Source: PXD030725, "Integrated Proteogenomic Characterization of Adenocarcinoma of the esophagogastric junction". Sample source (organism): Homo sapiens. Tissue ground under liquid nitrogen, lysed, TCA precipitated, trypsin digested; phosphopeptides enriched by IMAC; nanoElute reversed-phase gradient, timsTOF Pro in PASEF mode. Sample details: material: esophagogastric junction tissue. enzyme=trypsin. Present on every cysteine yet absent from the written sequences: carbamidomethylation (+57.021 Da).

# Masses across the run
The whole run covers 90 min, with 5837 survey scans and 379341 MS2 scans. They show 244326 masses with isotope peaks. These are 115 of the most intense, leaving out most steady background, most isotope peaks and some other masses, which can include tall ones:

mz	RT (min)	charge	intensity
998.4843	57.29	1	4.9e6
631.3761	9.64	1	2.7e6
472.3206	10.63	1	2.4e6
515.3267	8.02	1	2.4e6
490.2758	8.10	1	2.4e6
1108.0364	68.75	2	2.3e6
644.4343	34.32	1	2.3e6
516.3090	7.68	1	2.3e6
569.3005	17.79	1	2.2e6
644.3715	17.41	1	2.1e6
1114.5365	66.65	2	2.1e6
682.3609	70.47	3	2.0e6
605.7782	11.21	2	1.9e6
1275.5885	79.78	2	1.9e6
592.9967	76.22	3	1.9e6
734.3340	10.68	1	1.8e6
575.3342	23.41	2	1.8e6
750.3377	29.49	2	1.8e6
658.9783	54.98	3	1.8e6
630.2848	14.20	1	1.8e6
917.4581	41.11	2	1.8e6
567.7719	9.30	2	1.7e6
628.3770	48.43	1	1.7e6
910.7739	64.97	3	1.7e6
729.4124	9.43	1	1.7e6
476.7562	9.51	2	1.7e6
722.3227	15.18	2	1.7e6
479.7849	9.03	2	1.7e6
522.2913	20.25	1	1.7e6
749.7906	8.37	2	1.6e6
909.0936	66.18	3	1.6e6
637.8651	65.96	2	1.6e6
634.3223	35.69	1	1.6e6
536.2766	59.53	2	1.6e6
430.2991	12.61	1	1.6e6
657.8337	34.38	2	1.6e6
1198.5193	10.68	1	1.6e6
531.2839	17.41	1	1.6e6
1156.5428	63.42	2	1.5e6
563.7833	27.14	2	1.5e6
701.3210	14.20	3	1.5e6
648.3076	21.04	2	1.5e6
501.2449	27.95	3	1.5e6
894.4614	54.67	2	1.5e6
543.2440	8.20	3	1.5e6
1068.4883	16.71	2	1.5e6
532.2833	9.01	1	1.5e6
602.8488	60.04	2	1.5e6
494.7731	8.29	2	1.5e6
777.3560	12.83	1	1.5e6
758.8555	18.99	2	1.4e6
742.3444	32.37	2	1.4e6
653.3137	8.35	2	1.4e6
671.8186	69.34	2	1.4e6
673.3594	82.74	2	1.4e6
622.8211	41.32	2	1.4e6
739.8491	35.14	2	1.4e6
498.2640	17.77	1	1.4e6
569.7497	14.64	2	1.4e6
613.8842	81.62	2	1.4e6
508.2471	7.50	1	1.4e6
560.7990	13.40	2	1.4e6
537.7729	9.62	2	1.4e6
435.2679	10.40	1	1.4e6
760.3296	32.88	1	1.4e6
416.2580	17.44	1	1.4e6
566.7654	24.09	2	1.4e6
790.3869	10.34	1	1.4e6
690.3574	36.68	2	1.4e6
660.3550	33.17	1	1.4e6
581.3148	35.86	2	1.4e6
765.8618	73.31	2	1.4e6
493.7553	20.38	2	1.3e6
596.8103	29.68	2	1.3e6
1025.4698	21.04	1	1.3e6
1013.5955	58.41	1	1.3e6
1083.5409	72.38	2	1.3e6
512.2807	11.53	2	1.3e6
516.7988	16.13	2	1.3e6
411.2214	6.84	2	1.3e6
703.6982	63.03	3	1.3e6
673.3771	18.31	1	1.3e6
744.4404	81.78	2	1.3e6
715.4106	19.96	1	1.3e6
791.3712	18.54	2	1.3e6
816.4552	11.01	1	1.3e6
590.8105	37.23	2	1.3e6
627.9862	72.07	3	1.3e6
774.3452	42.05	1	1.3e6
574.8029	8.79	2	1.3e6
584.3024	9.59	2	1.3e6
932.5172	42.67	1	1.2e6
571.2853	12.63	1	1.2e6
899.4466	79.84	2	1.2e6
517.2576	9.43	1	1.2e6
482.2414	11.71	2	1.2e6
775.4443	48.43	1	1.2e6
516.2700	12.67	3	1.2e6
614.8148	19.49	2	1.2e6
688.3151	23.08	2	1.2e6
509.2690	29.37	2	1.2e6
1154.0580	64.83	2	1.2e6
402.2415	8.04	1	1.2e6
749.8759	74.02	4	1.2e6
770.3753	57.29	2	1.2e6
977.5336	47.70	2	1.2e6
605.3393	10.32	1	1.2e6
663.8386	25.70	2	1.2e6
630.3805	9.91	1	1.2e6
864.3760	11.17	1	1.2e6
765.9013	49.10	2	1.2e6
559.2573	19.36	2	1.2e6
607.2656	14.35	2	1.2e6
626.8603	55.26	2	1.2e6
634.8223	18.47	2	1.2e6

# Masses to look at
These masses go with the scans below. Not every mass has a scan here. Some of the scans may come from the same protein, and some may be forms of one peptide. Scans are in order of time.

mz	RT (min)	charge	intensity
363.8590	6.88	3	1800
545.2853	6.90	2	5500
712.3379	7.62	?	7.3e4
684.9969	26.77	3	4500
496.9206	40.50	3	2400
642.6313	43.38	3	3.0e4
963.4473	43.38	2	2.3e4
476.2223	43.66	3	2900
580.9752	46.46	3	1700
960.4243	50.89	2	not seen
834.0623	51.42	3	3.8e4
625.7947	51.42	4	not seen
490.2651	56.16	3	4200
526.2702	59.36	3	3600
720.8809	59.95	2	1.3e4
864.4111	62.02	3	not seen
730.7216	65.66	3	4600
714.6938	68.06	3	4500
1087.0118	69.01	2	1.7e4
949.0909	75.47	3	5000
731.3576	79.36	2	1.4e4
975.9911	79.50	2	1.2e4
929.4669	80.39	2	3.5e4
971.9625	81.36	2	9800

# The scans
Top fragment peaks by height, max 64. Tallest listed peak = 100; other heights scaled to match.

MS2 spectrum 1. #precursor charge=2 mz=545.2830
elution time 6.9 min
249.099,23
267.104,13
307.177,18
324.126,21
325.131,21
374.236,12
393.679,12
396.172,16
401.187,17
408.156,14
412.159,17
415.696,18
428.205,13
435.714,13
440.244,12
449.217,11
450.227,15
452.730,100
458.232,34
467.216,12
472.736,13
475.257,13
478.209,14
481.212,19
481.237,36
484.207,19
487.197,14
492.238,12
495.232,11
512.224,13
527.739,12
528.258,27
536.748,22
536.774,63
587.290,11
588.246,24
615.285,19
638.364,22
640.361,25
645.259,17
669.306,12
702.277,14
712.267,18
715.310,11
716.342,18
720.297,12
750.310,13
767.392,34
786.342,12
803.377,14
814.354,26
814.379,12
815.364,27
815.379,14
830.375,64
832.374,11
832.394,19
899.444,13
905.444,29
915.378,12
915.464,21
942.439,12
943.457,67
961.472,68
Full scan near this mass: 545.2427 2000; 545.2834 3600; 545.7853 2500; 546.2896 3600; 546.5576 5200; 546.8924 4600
Top hit: KGHEYTNIK, firm
Peak annotations: internal GHE = 324.126; y3 = 374.236; b7^2 = 415.696; y7^2 = 452.730; y8^2 = 481.237; prec-17^2 = 536.774; a5 = 587.290; b5 = 615.285; b6 = 716.342; y6 = 767.392; b7 = 830.375; a8 = 915.464; b8 = 943.457; y8 = 961.472

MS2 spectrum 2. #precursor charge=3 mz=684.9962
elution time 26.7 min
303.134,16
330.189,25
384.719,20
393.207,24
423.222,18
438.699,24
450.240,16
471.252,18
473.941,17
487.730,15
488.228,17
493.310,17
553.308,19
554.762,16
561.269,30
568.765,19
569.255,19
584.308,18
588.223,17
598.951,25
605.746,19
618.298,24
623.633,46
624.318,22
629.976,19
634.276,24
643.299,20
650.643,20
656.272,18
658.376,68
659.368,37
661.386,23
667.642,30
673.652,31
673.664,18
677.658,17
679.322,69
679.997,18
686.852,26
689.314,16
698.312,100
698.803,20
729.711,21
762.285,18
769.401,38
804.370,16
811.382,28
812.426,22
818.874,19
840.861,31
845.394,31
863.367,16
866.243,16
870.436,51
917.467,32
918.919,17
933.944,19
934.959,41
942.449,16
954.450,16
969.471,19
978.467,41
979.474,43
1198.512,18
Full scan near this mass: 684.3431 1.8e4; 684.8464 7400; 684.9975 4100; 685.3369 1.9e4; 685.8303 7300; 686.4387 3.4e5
Top hit: PSHAQLHSDYMQPLTEAK, tentative
Peak annotations: y7-18^2 = 384.719; y8-18^2 = 450.240; b10^2 = 568.765; y16^3 = 623.633; b11^2 = 634.276; y6 = 658.376; prec-17^3 = 679.322; b12-18^2 = 689.314; b12^2 = 698.312; y7-17 = 769.401; b15-17^2 = 845.394; y8 = 917.467; y16^2 = 934.959; y17-18^2 = 969.471; y17^2 = 978.467

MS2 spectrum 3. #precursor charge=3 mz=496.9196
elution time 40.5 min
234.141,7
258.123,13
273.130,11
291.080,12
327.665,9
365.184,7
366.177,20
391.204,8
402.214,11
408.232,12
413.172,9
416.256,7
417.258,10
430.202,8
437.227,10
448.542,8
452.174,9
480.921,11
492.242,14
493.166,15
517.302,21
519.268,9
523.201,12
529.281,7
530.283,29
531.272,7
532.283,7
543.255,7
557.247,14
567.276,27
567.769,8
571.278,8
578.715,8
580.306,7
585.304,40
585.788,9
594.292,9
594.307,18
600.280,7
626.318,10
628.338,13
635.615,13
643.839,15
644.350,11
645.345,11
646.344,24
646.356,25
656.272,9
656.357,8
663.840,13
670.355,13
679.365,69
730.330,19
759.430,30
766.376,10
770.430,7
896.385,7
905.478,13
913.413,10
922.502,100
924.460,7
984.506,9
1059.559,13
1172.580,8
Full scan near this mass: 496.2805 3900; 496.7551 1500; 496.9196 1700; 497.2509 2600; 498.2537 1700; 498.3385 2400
Top hit: MAVQHYIETLQR, firm
Peak annotations: y3 = 416.256; y4 = 517.302; y8^2 = 530.283; internal HYIE = 543.255; b5 = 567.276; y9-18^2 = 585.304; y9-17^2 = 585.788; y9^2 = 594.307; y5-18 = 628.338; y10^2 = 643.839; y5 = 646.356; y11-18^2 = 670.355; y11^2 = 679.365; b6 = 730.330; y6 = 759.430; y7-17 = 905.478; y7 = 922.502; y8 = 1059.559

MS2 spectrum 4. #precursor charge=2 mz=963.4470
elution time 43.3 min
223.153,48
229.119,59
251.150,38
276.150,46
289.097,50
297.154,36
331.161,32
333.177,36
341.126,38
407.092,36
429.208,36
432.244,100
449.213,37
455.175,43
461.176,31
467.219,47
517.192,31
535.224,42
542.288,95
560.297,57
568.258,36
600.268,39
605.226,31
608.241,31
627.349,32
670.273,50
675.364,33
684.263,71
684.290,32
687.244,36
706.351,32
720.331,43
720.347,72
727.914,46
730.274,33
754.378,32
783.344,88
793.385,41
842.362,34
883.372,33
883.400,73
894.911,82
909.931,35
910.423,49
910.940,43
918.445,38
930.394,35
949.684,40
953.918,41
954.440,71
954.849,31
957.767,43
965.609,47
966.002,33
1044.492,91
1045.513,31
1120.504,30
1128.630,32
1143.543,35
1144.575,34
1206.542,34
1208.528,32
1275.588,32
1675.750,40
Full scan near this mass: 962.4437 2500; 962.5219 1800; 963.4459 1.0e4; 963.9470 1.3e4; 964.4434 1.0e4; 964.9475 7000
Top hit: HISEGCVFIYCQVGEK, firm
Peak annotations: a2 = 223.153; b2 = 251.150; y3 = 333.177; y4 = 432.244; b4-18 = 449.213; b4 = 467.219; y5-18 = 542.288; y5 = 560.297; b6 = 684.290; y6 = 720.331; b7 = 783.344; y7 = 883.400; y15^2 = 894.911; prec-18^2 = 954.440; y9 = 1143.543; b10 = 1206.542; y14 = 1675.750

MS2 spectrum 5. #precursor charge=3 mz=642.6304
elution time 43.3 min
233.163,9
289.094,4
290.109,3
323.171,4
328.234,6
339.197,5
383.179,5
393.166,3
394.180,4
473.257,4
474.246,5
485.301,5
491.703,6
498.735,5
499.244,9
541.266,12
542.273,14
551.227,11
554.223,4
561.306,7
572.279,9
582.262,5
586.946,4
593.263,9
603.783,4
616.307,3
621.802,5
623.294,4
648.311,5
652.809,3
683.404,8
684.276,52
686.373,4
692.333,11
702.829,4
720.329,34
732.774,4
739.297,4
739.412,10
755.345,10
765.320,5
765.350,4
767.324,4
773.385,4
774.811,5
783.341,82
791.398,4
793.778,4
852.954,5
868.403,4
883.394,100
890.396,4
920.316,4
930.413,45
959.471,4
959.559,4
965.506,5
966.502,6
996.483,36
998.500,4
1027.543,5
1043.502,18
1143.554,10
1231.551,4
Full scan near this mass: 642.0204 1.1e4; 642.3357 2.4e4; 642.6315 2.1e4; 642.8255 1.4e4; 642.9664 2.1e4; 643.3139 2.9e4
Same neutral mass as scan 4, at another charge and at about the same time. Shared peaks include that scan's b6, b7, y6, y7 and y9.
Top hit: HISEGCVFIYCQVGEK, good
Peak annotations: internal CQ = 289.094; y8^2 = 498.735; internal YCQV = 551.227; y9^2 = 572.279; b10^2 = 603.783; y10^2 = 621.802; b6 = 684.276; y6 = 720.329; a7 = 755.345; b7-18 = 765.320; b7 = 783.341; y7 = 883.394; b15^2 = 890.396; b8 = 930.413; y8 = 996.483; b9 = 1043.502; y9 = 1143.554

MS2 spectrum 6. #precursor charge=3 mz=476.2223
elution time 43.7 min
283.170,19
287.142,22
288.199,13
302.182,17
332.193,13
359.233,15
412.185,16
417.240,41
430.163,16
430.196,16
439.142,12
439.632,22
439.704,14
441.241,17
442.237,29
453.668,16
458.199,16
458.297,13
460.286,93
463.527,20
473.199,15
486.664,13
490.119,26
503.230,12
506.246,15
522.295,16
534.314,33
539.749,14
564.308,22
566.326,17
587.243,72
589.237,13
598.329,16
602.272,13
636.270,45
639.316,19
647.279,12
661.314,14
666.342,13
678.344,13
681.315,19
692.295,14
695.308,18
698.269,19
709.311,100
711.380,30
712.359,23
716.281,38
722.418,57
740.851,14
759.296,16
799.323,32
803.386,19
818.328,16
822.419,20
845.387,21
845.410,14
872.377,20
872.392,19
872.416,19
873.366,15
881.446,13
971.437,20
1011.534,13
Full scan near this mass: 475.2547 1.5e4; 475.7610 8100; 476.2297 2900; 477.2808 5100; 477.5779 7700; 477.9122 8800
Top hit: RGDEEEFFEIR, firm
Peak annotations: y2 = 288.199; y3 = 417.240; b4 = 458.199; y4 = 564.308; b5 = 587.243; b6-18 = 698.269; y5 = 711.380; b6 = 716.281; y6-18 = 822.419

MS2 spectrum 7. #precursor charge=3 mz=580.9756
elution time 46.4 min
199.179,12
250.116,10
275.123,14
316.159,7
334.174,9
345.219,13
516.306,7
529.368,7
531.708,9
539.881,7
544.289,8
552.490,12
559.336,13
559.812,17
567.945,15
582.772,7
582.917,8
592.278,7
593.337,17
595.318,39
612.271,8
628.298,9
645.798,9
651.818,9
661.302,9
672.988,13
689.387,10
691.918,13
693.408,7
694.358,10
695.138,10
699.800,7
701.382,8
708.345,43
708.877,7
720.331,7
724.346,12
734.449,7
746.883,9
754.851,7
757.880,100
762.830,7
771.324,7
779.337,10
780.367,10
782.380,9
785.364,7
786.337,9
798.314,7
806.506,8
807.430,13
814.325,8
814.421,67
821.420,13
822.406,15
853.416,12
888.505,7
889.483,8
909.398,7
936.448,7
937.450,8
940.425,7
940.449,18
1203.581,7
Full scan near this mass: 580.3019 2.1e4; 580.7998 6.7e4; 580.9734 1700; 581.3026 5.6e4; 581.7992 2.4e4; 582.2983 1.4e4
Top hit: LLVLTHGADPESYAVR, firm
Peak annotations: a2 = 199.179; internal YAV = 334.174; y3 = 345.219; y11-18^2 = 592.278; y5 = 595.318; y12^2 = 651.818; y13^2 = 708.345; b7 = 734.449; y14^2 = 757.880; y15^2 = 814.421; y7 = 821.420; y8 = 936.448

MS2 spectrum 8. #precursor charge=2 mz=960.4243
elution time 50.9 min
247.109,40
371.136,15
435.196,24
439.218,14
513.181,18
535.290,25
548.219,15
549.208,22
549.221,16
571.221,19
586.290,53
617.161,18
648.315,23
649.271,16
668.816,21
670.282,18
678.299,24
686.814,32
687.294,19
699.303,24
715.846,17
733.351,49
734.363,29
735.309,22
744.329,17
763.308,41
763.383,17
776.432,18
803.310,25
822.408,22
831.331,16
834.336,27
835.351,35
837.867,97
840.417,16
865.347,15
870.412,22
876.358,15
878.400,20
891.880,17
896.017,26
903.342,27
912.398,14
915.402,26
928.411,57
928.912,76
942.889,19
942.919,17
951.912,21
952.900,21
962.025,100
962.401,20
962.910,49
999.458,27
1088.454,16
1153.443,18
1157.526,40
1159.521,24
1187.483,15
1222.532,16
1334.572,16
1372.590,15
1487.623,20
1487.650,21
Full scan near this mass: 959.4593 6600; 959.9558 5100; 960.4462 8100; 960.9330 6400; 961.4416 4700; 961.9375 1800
Top hit: M(ox)VWDSQASEHFFEYK, firm
Peak annotations: b2 = 247.109; y3 = 439.218; b4 = 548.219; y4 = 586.290; y11-17^2 = 678.299; y11^2 = 686.814; y5 = 733.351; y12-18^2 = 735.309; y12^2 = 744.329; b6 = 763.308; b7 = 834.336; y6 = 870.412; y14-17^2 = 878.400; prec-17^2 = 951.912; y7 = 999.458; y9 = 1157.526; b10 = 1187.483; b11 = 1334.572; y11 = 1372.590; y12 = 1487.650

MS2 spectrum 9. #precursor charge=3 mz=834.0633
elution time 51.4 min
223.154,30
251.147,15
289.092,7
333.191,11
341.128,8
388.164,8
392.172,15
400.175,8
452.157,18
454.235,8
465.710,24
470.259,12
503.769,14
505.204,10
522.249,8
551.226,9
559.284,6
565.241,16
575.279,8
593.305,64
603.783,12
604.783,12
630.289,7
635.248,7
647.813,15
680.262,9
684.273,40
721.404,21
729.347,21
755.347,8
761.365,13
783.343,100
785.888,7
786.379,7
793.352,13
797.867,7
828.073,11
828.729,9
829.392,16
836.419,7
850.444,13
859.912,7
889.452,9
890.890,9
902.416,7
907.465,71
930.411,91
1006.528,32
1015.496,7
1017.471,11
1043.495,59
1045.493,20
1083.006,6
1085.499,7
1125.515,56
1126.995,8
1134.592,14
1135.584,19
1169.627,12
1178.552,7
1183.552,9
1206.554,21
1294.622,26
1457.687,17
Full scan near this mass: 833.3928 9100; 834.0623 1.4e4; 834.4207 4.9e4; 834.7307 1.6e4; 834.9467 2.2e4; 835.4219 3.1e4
Relative to scan 4, the neutral mass is about 574.29 Da heavier. Recurring here: scan 4's b2, b7 and b10. Shifted by that mass: that scan's y3 to 907.465 (y7 here), y4 to 1006.528 (y8 here), y5 to 1134.592 (y9 here), y6 to 1294.622 (y10 here), y7 to 1457.687 (y11 here).
Top hit: HISEGCVFIYCQVGEKPYWK, firm
Peak annotations: a2 = 223.154; b2 = 251.147; y2 = 333.191; internal CQV = 388.164; b7^2 = 392.172; internal YCQ = 452.157; y7^2 = 454.235; b8^2 = 465.710; y8^2 = 503.769; b9^2 = 522.249; internal YCQV = 551.226; y9-17^2 = 559.284; internal IYCQ = 565.241; y4 = 593.305; b10^2 = 603.783; y10^2 = 647.813; b6 = 684.273; y5 = 721.404; y11^2 = 729.347; a7 = 755.347; b7 = 783.343; y12^2 = 785.888; y6 = 850.444; y7-18 = 889.452; a8 = 902.416; y7 = 907.465; b8 = 930.411; y8 = 1006.528; a9 = 1015.496; y16^2 = 1017.471; b9 = 1043.495; y18^2 = 1125.515; y9 = 1134.592; b10 = 1206.554; y10 = 1294.622; y11 = 1457.687

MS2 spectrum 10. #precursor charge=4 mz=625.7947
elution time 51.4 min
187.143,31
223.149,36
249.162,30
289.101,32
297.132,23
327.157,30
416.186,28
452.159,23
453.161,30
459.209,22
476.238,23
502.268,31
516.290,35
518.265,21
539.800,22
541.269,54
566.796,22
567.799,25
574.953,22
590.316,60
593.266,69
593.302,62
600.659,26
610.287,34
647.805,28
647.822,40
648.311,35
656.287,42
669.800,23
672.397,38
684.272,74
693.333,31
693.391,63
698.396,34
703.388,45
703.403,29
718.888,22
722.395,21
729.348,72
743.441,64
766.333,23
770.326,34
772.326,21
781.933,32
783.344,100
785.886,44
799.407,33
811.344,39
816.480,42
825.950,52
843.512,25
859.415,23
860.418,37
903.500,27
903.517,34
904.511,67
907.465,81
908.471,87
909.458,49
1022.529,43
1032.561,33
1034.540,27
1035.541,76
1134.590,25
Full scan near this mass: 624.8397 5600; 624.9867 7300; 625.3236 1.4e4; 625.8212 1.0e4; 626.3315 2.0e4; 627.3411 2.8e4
The same neutral mass as scan 9, at another charge and at about the same time. The peaks in common include that scan's b6, b7, y4, y7, y9, y10^2, y11^2 and y12^2.
Top hit: HISEGCVFIYCQVGEKPYWK, good
Peak annotations: internal YCQ = 452.159; y9^2 = 567.799; y4 = 593.302; y10^2 = 647.822; b6 = 684.272; y11^2 = 729.348; b7 = 783.344; y12^2 = 785.886; y13^2 = 859.415; y7 = 907.465; y7 M+1 = 908.471; y9 = 1134.590

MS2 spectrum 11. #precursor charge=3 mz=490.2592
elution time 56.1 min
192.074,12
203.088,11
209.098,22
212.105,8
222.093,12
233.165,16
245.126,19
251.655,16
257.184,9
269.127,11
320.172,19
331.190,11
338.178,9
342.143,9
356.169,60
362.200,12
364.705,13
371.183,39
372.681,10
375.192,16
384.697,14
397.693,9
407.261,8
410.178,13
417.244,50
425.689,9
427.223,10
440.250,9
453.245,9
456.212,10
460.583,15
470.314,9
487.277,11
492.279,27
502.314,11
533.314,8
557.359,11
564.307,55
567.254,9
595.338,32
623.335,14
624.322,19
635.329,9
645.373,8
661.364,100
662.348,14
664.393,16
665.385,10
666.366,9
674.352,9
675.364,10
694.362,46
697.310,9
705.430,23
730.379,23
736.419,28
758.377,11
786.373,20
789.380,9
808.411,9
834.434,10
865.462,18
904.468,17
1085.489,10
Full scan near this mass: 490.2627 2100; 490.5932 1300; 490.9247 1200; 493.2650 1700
Top hit: unassigned

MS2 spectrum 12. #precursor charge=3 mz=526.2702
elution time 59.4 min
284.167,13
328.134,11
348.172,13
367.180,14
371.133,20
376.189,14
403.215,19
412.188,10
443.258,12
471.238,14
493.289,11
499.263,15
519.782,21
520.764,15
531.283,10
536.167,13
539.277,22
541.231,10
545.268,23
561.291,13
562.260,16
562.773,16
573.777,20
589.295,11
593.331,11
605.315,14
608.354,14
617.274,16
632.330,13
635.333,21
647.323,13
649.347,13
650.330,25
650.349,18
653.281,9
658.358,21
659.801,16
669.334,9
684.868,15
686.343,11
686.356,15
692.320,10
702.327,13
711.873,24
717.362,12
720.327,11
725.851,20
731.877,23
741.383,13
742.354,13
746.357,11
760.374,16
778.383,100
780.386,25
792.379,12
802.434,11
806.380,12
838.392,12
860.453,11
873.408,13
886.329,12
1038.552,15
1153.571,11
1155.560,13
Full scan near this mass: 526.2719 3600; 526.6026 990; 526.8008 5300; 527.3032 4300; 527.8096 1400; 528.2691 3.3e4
Top hit: PGGVLDFLEEVHHK, firm
Peak annotations: y2 = 284.167; internal LDF = 376.189; y8^2 = 519.782; b6 = 539.277; b12^2 = 647.323; y5 = 649.347; a7 = 658.358; b7 = 686.356; y12^2 = 711.873; y13-17^2 = 731.877; y6-18 = 760.374; y6 = 778.383; y8 = 1038.552; y9 = 1153.571

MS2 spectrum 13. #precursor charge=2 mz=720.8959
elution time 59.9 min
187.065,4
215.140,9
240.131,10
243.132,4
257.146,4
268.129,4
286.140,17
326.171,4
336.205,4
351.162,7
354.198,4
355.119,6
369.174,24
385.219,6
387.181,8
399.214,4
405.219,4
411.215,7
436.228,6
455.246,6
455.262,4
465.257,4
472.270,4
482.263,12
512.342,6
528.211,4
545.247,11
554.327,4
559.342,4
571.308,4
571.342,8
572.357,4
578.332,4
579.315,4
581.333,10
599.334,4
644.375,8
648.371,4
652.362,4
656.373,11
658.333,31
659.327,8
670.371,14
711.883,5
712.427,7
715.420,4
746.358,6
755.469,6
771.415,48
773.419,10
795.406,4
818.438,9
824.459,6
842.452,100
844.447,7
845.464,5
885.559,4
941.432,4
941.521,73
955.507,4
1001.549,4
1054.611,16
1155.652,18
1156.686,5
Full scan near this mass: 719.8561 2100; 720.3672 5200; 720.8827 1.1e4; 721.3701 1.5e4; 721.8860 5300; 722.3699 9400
Top hit: EGVTLVAILCTHK, firm
Peak annotations: internal TL = 215.140; b3-18 = 268.129; b3 = 286.140; b4-18 = 369.174; y3 = 385.219; b4 = 387.181; b5-18 = 482.263; y4 = 545.247; a6 = 571.342; y10^2 = 578.332; b6-18 = 581.333; b6 = 599.334; b7-18 = 652.362; y12^2 = 656.373; y5 = 658.333; b7 = 670.371; prec-18^2 = 711.883; y6 = 771.415; y7 = 842.452; y8 = 941.521; y9 = 1054.611; y10 = 1155.652

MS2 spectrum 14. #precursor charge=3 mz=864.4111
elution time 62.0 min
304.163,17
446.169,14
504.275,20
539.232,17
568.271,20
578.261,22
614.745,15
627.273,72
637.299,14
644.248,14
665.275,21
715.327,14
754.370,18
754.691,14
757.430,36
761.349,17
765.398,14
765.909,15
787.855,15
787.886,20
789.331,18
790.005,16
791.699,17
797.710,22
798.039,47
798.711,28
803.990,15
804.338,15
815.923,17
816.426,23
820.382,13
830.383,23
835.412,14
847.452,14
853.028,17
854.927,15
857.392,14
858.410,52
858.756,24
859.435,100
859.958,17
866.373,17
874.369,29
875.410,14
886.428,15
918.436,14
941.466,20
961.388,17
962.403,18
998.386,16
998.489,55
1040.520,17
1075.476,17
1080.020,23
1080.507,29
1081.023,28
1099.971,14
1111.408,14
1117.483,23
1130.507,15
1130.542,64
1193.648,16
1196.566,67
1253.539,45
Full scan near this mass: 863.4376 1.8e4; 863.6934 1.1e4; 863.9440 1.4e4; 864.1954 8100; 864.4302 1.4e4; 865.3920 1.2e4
Top hit: SLMTYDYSTAHQPGPNAPLSWVR, good
Peak annotations: b5-18 = 578.261; y6 = 757.430; y14^2 = 765.398; y21^3 = 797.710; y21^3 M+1 = 798.039; y15^2 = 815.923; y15^2 M+1 = 816.426; prec-18^3 = 858.410; prec-17^3 = 858.756; y16^2 = 859.435; b7 = 874.369; b8 = 961.388; y18^2 = 998.489; y19^2 = 1080.020; y20^2 = 1130.542; y11 = 1193.648

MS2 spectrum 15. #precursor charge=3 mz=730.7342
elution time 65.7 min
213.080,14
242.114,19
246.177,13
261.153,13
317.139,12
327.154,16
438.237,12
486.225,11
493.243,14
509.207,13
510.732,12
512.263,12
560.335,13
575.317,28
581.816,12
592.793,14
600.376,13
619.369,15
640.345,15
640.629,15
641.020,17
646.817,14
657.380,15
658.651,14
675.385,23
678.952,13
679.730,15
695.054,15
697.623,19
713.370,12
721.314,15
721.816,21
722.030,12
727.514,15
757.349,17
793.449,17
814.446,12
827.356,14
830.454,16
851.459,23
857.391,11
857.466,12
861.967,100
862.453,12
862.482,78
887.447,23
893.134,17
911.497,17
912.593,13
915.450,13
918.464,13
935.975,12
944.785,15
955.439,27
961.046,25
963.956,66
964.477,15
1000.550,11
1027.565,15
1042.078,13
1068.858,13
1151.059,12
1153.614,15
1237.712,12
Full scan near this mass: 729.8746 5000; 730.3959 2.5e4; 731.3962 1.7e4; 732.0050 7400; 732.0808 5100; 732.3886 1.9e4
Top hit: unknown

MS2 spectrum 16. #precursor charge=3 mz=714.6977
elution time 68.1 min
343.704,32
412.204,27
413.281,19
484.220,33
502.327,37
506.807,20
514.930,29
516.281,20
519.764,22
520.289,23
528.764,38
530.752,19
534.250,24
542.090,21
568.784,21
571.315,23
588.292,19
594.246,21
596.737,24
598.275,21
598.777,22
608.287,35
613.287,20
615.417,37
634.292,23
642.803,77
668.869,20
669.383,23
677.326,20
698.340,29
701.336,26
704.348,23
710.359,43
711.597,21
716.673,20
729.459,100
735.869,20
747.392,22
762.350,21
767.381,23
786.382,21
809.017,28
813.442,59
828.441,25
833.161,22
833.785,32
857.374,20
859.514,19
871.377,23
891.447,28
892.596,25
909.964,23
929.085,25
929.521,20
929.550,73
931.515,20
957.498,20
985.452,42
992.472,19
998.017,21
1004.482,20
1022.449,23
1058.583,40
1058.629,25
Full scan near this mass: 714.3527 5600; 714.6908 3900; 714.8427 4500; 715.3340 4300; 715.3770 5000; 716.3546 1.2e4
Top hit: W(diox)FHPNITGVEAENLLLTR, speculative
Peak annotations: b8-18^2 = 484.220; b9-17^2 = 534.250; b10-18^2 = 598.275; b10-17^2 = 598.777; y5 = 615.417; b11-17^2 = 634.292; b11^2 = 642.803; y6 = 729.459; b8 = 985.452; y9 = 1058.583

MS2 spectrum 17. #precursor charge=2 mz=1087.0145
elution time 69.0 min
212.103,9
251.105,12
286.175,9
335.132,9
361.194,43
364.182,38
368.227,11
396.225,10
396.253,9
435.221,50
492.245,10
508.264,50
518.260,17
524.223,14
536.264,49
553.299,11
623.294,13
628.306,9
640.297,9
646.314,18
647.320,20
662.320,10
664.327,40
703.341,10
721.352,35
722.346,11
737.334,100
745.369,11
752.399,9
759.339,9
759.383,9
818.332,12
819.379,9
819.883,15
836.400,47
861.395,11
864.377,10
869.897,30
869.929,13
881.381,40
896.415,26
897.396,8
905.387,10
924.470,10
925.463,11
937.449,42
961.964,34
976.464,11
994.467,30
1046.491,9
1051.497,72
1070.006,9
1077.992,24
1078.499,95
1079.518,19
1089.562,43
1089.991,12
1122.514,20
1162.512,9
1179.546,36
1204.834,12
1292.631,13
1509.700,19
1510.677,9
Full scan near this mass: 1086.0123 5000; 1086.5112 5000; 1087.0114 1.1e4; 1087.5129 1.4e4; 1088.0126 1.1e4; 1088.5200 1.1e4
Top hit: SYIATQGCLQNTVNDFWR, firm
Peak annotations: b2 = 251.105; internal IAT = 286.175; y2 = 361.194; b3 = 364.182; b4 = 435.221; y3 = 508.264; b5-18 = 518.260; b5 = 536.264; y4 = 623.294; b6-18 = 646.314; b6 = 664.327; b7-18 = 703.341; b7 = 721.352; y5 = 737.334; y13^2 = 819.379; y13^2 M+1 = 819.883; y6 = 836.400; y14-17^2 = 861.395; y14^2 = 869.897; b8 = 881.381; y15-18^2 = 896.415; y7 = 937.449; y16^2 = 961.964; b9-18 = 976.464; b9 = 994.467; y8 = 1051.497; prec-18^2 = 1077.992; prec-17^2 = 1078.499; b10 = 1122.514; y9-17 = 1162.512; y9 = 1179.546; y10 = 1292.631; y12 = 1509.700

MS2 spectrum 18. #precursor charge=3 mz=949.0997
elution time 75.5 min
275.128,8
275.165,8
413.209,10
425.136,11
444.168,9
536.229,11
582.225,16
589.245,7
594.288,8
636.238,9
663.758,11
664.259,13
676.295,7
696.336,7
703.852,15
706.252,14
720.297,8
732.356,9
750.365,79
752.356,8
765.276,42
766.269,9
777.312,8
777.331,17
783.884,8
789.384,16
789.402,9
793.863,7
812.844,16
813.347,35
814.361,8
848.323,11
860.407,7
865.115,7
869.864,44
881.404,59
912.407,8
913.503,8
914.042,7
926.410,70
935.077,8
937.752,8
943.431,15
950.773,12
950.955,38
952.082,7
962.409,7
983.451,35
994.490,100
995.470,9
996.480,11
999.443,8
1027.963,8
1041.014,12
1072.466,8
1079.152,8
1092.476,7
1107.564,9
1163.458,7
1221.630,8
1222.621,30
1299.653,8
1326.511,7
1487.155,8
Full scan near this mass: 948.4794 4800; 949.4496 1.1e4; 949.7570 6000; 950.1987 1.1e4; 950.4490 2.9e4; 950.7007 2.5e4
Top hit: HDGDPNEPVSDYINANIIMPEFETK, firm
Peak annotations: b4 = 425.136; b11^2 = 582.225; b6 = 636.238; b12^2 = 663.758; b12^2 M+1 = 664.259; y12^2 = 703.852; b13^2 = 720.297; y6-18 = 732.356; y6 = 750.365; b7 = 765.276; b14^2 = 777.331; b15^2 = 812.844; b16^2 = 869.864; y7 = 881.404; b17^2 = 926.410; prec-17^3 = 943.431; y8 = 994.490; y18^2 = 1041.014; y9 = 1107.564; b11 = 1163.458; y10 = 1221.630; b12 = 1326.511

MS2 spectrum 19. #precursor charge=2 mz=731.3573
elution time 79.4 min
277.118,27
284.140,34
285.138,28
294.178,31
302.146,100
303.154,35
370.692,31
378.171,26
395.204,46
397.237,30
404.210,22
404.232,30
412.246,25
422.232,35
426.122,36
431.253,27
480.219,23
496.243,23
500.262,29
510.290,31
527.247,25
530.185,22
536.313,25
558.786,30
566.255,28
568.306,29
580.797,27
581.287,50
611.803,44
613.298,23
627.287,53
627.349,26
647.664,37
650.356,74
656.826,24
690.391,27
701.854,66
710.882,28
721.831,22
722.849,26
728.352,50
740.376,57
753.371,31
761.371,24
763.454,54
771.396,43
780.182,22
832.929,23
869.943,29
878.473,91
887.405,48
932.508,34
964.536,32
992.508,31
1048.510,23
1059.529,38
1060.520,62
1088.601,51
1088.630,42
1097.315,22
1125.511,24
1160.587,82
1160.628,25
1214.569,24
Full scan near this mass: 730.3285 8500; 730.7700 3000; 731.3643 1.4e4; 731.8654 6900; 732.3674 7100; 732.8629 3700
Top hit: HFAGDVLGYVTPW, tentative
Peak annotations: y2-18 = 284.140; b2 = 285.138; y2 = 302.146; b7^2 = 370.692; b11^2 = 580.797; b6 = 627.287; prec-17^2 = 722.849; b7 = 740.376; b10 = 1059.529; b11 = 1160.587

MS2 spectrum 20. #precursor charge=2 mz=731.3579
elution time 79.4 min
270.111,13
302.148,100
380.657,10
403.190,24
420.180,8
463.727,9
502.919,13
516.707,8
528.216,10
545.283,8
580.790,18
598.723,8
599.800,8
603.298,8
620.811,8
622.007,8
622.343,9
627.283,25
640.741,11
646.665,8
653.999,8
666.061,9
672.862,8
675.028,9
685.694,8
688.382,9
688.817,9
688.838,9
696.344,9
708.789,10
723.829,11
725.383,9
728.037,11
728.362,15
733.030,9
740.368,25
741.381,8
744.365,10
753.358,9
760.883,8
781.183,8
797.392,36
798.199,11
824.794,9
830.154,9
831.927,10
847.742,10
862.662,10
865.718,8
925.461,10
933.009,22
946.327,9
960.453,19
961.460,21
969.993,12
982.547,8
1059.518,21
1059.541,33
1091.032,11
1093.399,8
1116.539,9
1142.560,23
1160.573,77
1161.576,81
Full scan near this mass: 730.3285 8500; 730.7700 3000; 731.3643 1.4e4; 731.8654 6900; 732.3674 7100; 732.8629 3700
Top hit: HFAGDVLGYVTPW, firm
Peak annotations: y2 = 302.148; y3 = 403.190; b5 = 528.216; b11^2 = 580.790; b6 = 627.283; b7 = 740.368; b8 = 797.392; b9 = 960.453; b9 M+1 = 961.460; b10 = 1059.518; b11-18 = 1142.560; b11 = 1160.573; b11 M+1 = 1161.576

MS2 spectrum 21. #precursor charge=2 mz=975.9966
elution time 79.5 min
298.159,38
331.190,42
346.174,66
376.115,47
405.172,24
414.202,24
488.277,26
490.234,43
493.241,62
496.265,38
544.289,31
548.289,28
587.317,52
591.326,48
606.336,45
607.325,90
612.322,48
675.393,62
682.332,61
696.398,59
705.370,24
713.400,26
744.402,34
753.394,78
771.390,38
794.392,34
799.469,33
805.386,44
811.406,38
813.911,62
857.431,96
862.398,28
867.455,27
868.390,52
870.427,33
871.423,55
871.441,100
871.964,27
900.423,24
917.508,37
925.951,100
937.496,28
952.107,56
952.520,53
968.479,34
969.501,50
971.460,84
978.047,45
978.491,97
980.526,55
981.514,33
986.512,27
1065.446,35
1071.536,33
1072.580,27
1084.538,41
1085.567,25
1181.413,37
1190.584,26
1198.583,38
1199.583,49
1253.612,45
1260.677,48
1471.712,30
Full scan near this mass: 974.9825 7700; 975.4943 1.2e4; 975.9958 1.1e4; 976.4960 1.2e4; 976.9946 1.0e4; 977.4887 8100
Top hit: TPFFIFNLAETAHMPSK, firm
Peak annotations: b3 = 346.174; b4 = 493.241; b5 = 606.336; b6 = 753.394; y7 = 771.390; y14-18^2 = 794.392; b7 = 867.455; y8 = 900.423; y9 = 971.460; b8 = 980.526; y10 = 1084.538; y11 = 1198.583; y11 M+1 = 1199.583; b13-18 = 1471.712

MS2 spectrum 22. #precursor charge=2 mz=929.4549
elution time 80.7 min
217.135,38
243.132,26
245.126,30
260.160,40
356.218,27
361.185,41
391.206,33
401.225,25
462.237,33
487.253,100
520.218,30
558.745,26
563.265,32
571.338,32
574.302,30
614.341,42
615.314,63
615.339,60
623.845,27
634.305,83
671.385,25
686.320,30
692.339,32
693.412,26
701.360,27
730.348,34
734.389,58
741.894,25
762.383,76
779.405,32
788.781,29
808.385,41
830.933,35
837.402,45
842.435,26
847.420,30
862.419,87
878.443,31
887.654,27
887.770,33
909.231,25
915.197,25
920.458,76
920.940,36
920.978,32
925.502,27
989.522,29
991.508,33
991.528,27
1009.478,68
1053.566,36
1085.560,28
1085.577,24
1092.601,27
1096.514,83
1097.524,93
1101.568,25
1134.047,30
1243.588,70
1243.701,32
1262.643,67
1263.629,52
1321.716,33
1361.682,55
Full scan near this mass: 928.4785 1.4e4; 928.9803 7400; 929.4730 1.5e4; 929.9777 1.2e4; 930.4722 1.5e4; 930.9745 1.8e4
Top hit: MLLEQFSFDIAEEASK, good
Peak annotations: a2 = 217.135; internal LLE = 356.218; b4 = 487.253; y5 = 563.265; b5 = 615.314; y6 = 634.305; y12^2 = 686.320; y7-17 = 730.348; a6 = 734.389; b6 = 762.383; y8 = 862.419; prec-18^2 = 920.458; prec-17^2 = 920.940; y9 = 1009.478; y10 = 1096.514; y10 M+1 = 1097.524; y11 = 1243.588

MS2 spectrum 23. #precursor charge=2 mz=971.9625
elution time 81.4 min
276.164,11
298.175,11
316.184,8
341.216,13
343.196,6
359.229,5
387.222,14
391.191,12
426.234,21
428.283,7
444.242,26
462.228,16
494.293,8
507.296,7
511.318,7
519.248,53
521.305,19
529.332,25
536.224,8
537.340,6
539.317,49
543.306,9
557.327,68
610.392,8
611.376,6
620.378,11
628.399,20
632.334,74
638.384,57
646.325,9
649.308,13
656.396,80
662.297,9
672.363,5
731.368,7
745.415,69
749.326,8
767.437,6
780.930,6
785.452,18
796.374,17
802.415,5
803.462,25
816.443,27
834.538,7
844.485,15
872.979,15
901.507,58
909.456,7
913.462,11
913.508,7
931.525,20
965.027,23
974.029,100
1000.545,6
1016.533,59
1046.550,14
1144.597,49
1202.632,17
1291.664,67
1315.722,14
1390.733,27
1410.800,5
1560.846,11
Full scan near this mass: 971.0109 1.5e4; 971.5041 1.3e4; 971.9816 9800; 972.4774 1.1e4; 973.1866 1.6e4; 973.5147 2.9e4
Top hit: GPSCLFSGDLLFLSGCGR, good
Peak annotations: y5 = 536.224; y6 = 649.308; b6 = 662.297; b7 = 749.326; y7 = 796.374; y8 = 909.456

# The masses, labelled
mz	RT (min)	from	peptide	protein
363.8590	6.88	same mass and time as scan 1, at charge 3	KGHEYTNIK	PTPN11
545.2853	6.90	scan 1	KGHEYTNIK	PTPN11
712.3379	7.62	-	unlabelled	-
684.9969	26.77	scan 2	PSHAQLHSDYMQPLTEAK (uncertain)	XPNPEP3, if the peptide is right
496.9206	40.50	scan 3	MAVQHYIETLQR	PTPN11
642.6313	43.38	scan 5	HISEGCVFIYCQVGEK	TXNDC17
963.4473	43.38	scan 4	HISEGCVFIYCQVGEK	TXNDC17
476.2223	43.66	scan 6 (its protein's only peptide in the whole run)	RGDEEEFFEIR	PXDC1 (rests on one peptide)
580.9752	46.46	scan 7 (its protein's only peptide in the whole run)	LLVLTHGADPESYAVR	LRRK1 (rests on one peptide)
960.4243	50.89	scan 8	M(ox)VWDSQASEHFFEYK	CHID1
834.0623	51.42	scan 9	HISEGCVFIYCQVGEKPYWK	TXNDC17
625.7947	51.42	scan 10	HISEGCVFIYCQVGEKPYWK	TXNDC17
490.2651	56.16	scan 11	unlabelled	-
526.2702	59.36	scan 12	PGGVLDFLEEVHHK	PTPN11
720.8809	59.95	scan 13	EGVTLVAILCTHK	PNKD
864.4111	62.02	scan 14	SLMTYDYSTAHQPGPNAPLSWVR	CHID1
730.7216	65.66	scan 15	unlabelled	-
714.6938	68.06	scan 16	W(diox)FHPNITGVEAENLLLTR (only a guess)	PTPN11, if the peptide is right
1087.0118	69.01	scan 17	SYIATQGCLQNTVNDFWR	PTPN11
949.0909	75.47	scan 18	HDGDPNEPVSDYINANIIMPEFETK	PTPN11
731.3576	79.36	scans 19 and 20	HFAGDVLGYVTPW	CHID1
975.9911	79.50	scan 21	TPFFIFNLAETAHMPSK	TMEM260
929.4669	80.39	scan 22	MLLEQFSFDIAEEASK	ADAM17
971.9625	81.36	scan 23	GPSCLFSGDLLFLSGCGR	PNKD

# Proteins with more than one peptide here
- Scans 1, 3, 12, 17 and 18: 5 peptides of Tyrosine-protein phosphatase non-receptor type 11 (PTPN11, Q06124). These scans cover residues 293-317, 326-343, 432-445, 516-527 and 538-546 of its 593 residues. Scan 16 may belong here too.
- Scans 4, 5, 9 and 10: 2 peptides of Thioredoxin domain-containing protein 17 (TXNDC17, Q9BRA2). These scans cover residues 59-78 of its 123 residues.
- Scans 8, 14 and 20: 3 peptides of Chitinase domain-containing protein 1 (CHID1, Q9BWS9). These scans cover residues 76-88, 257-279 and 332-346 of its 393 residues. Scan 19 may belong here too.
- Scans 13 and 23: 2 peptides of Probable thioesterase PNKD (PNKD, Q8N490). These scans cover residues 161-173 and 245-262 of its 385 residues.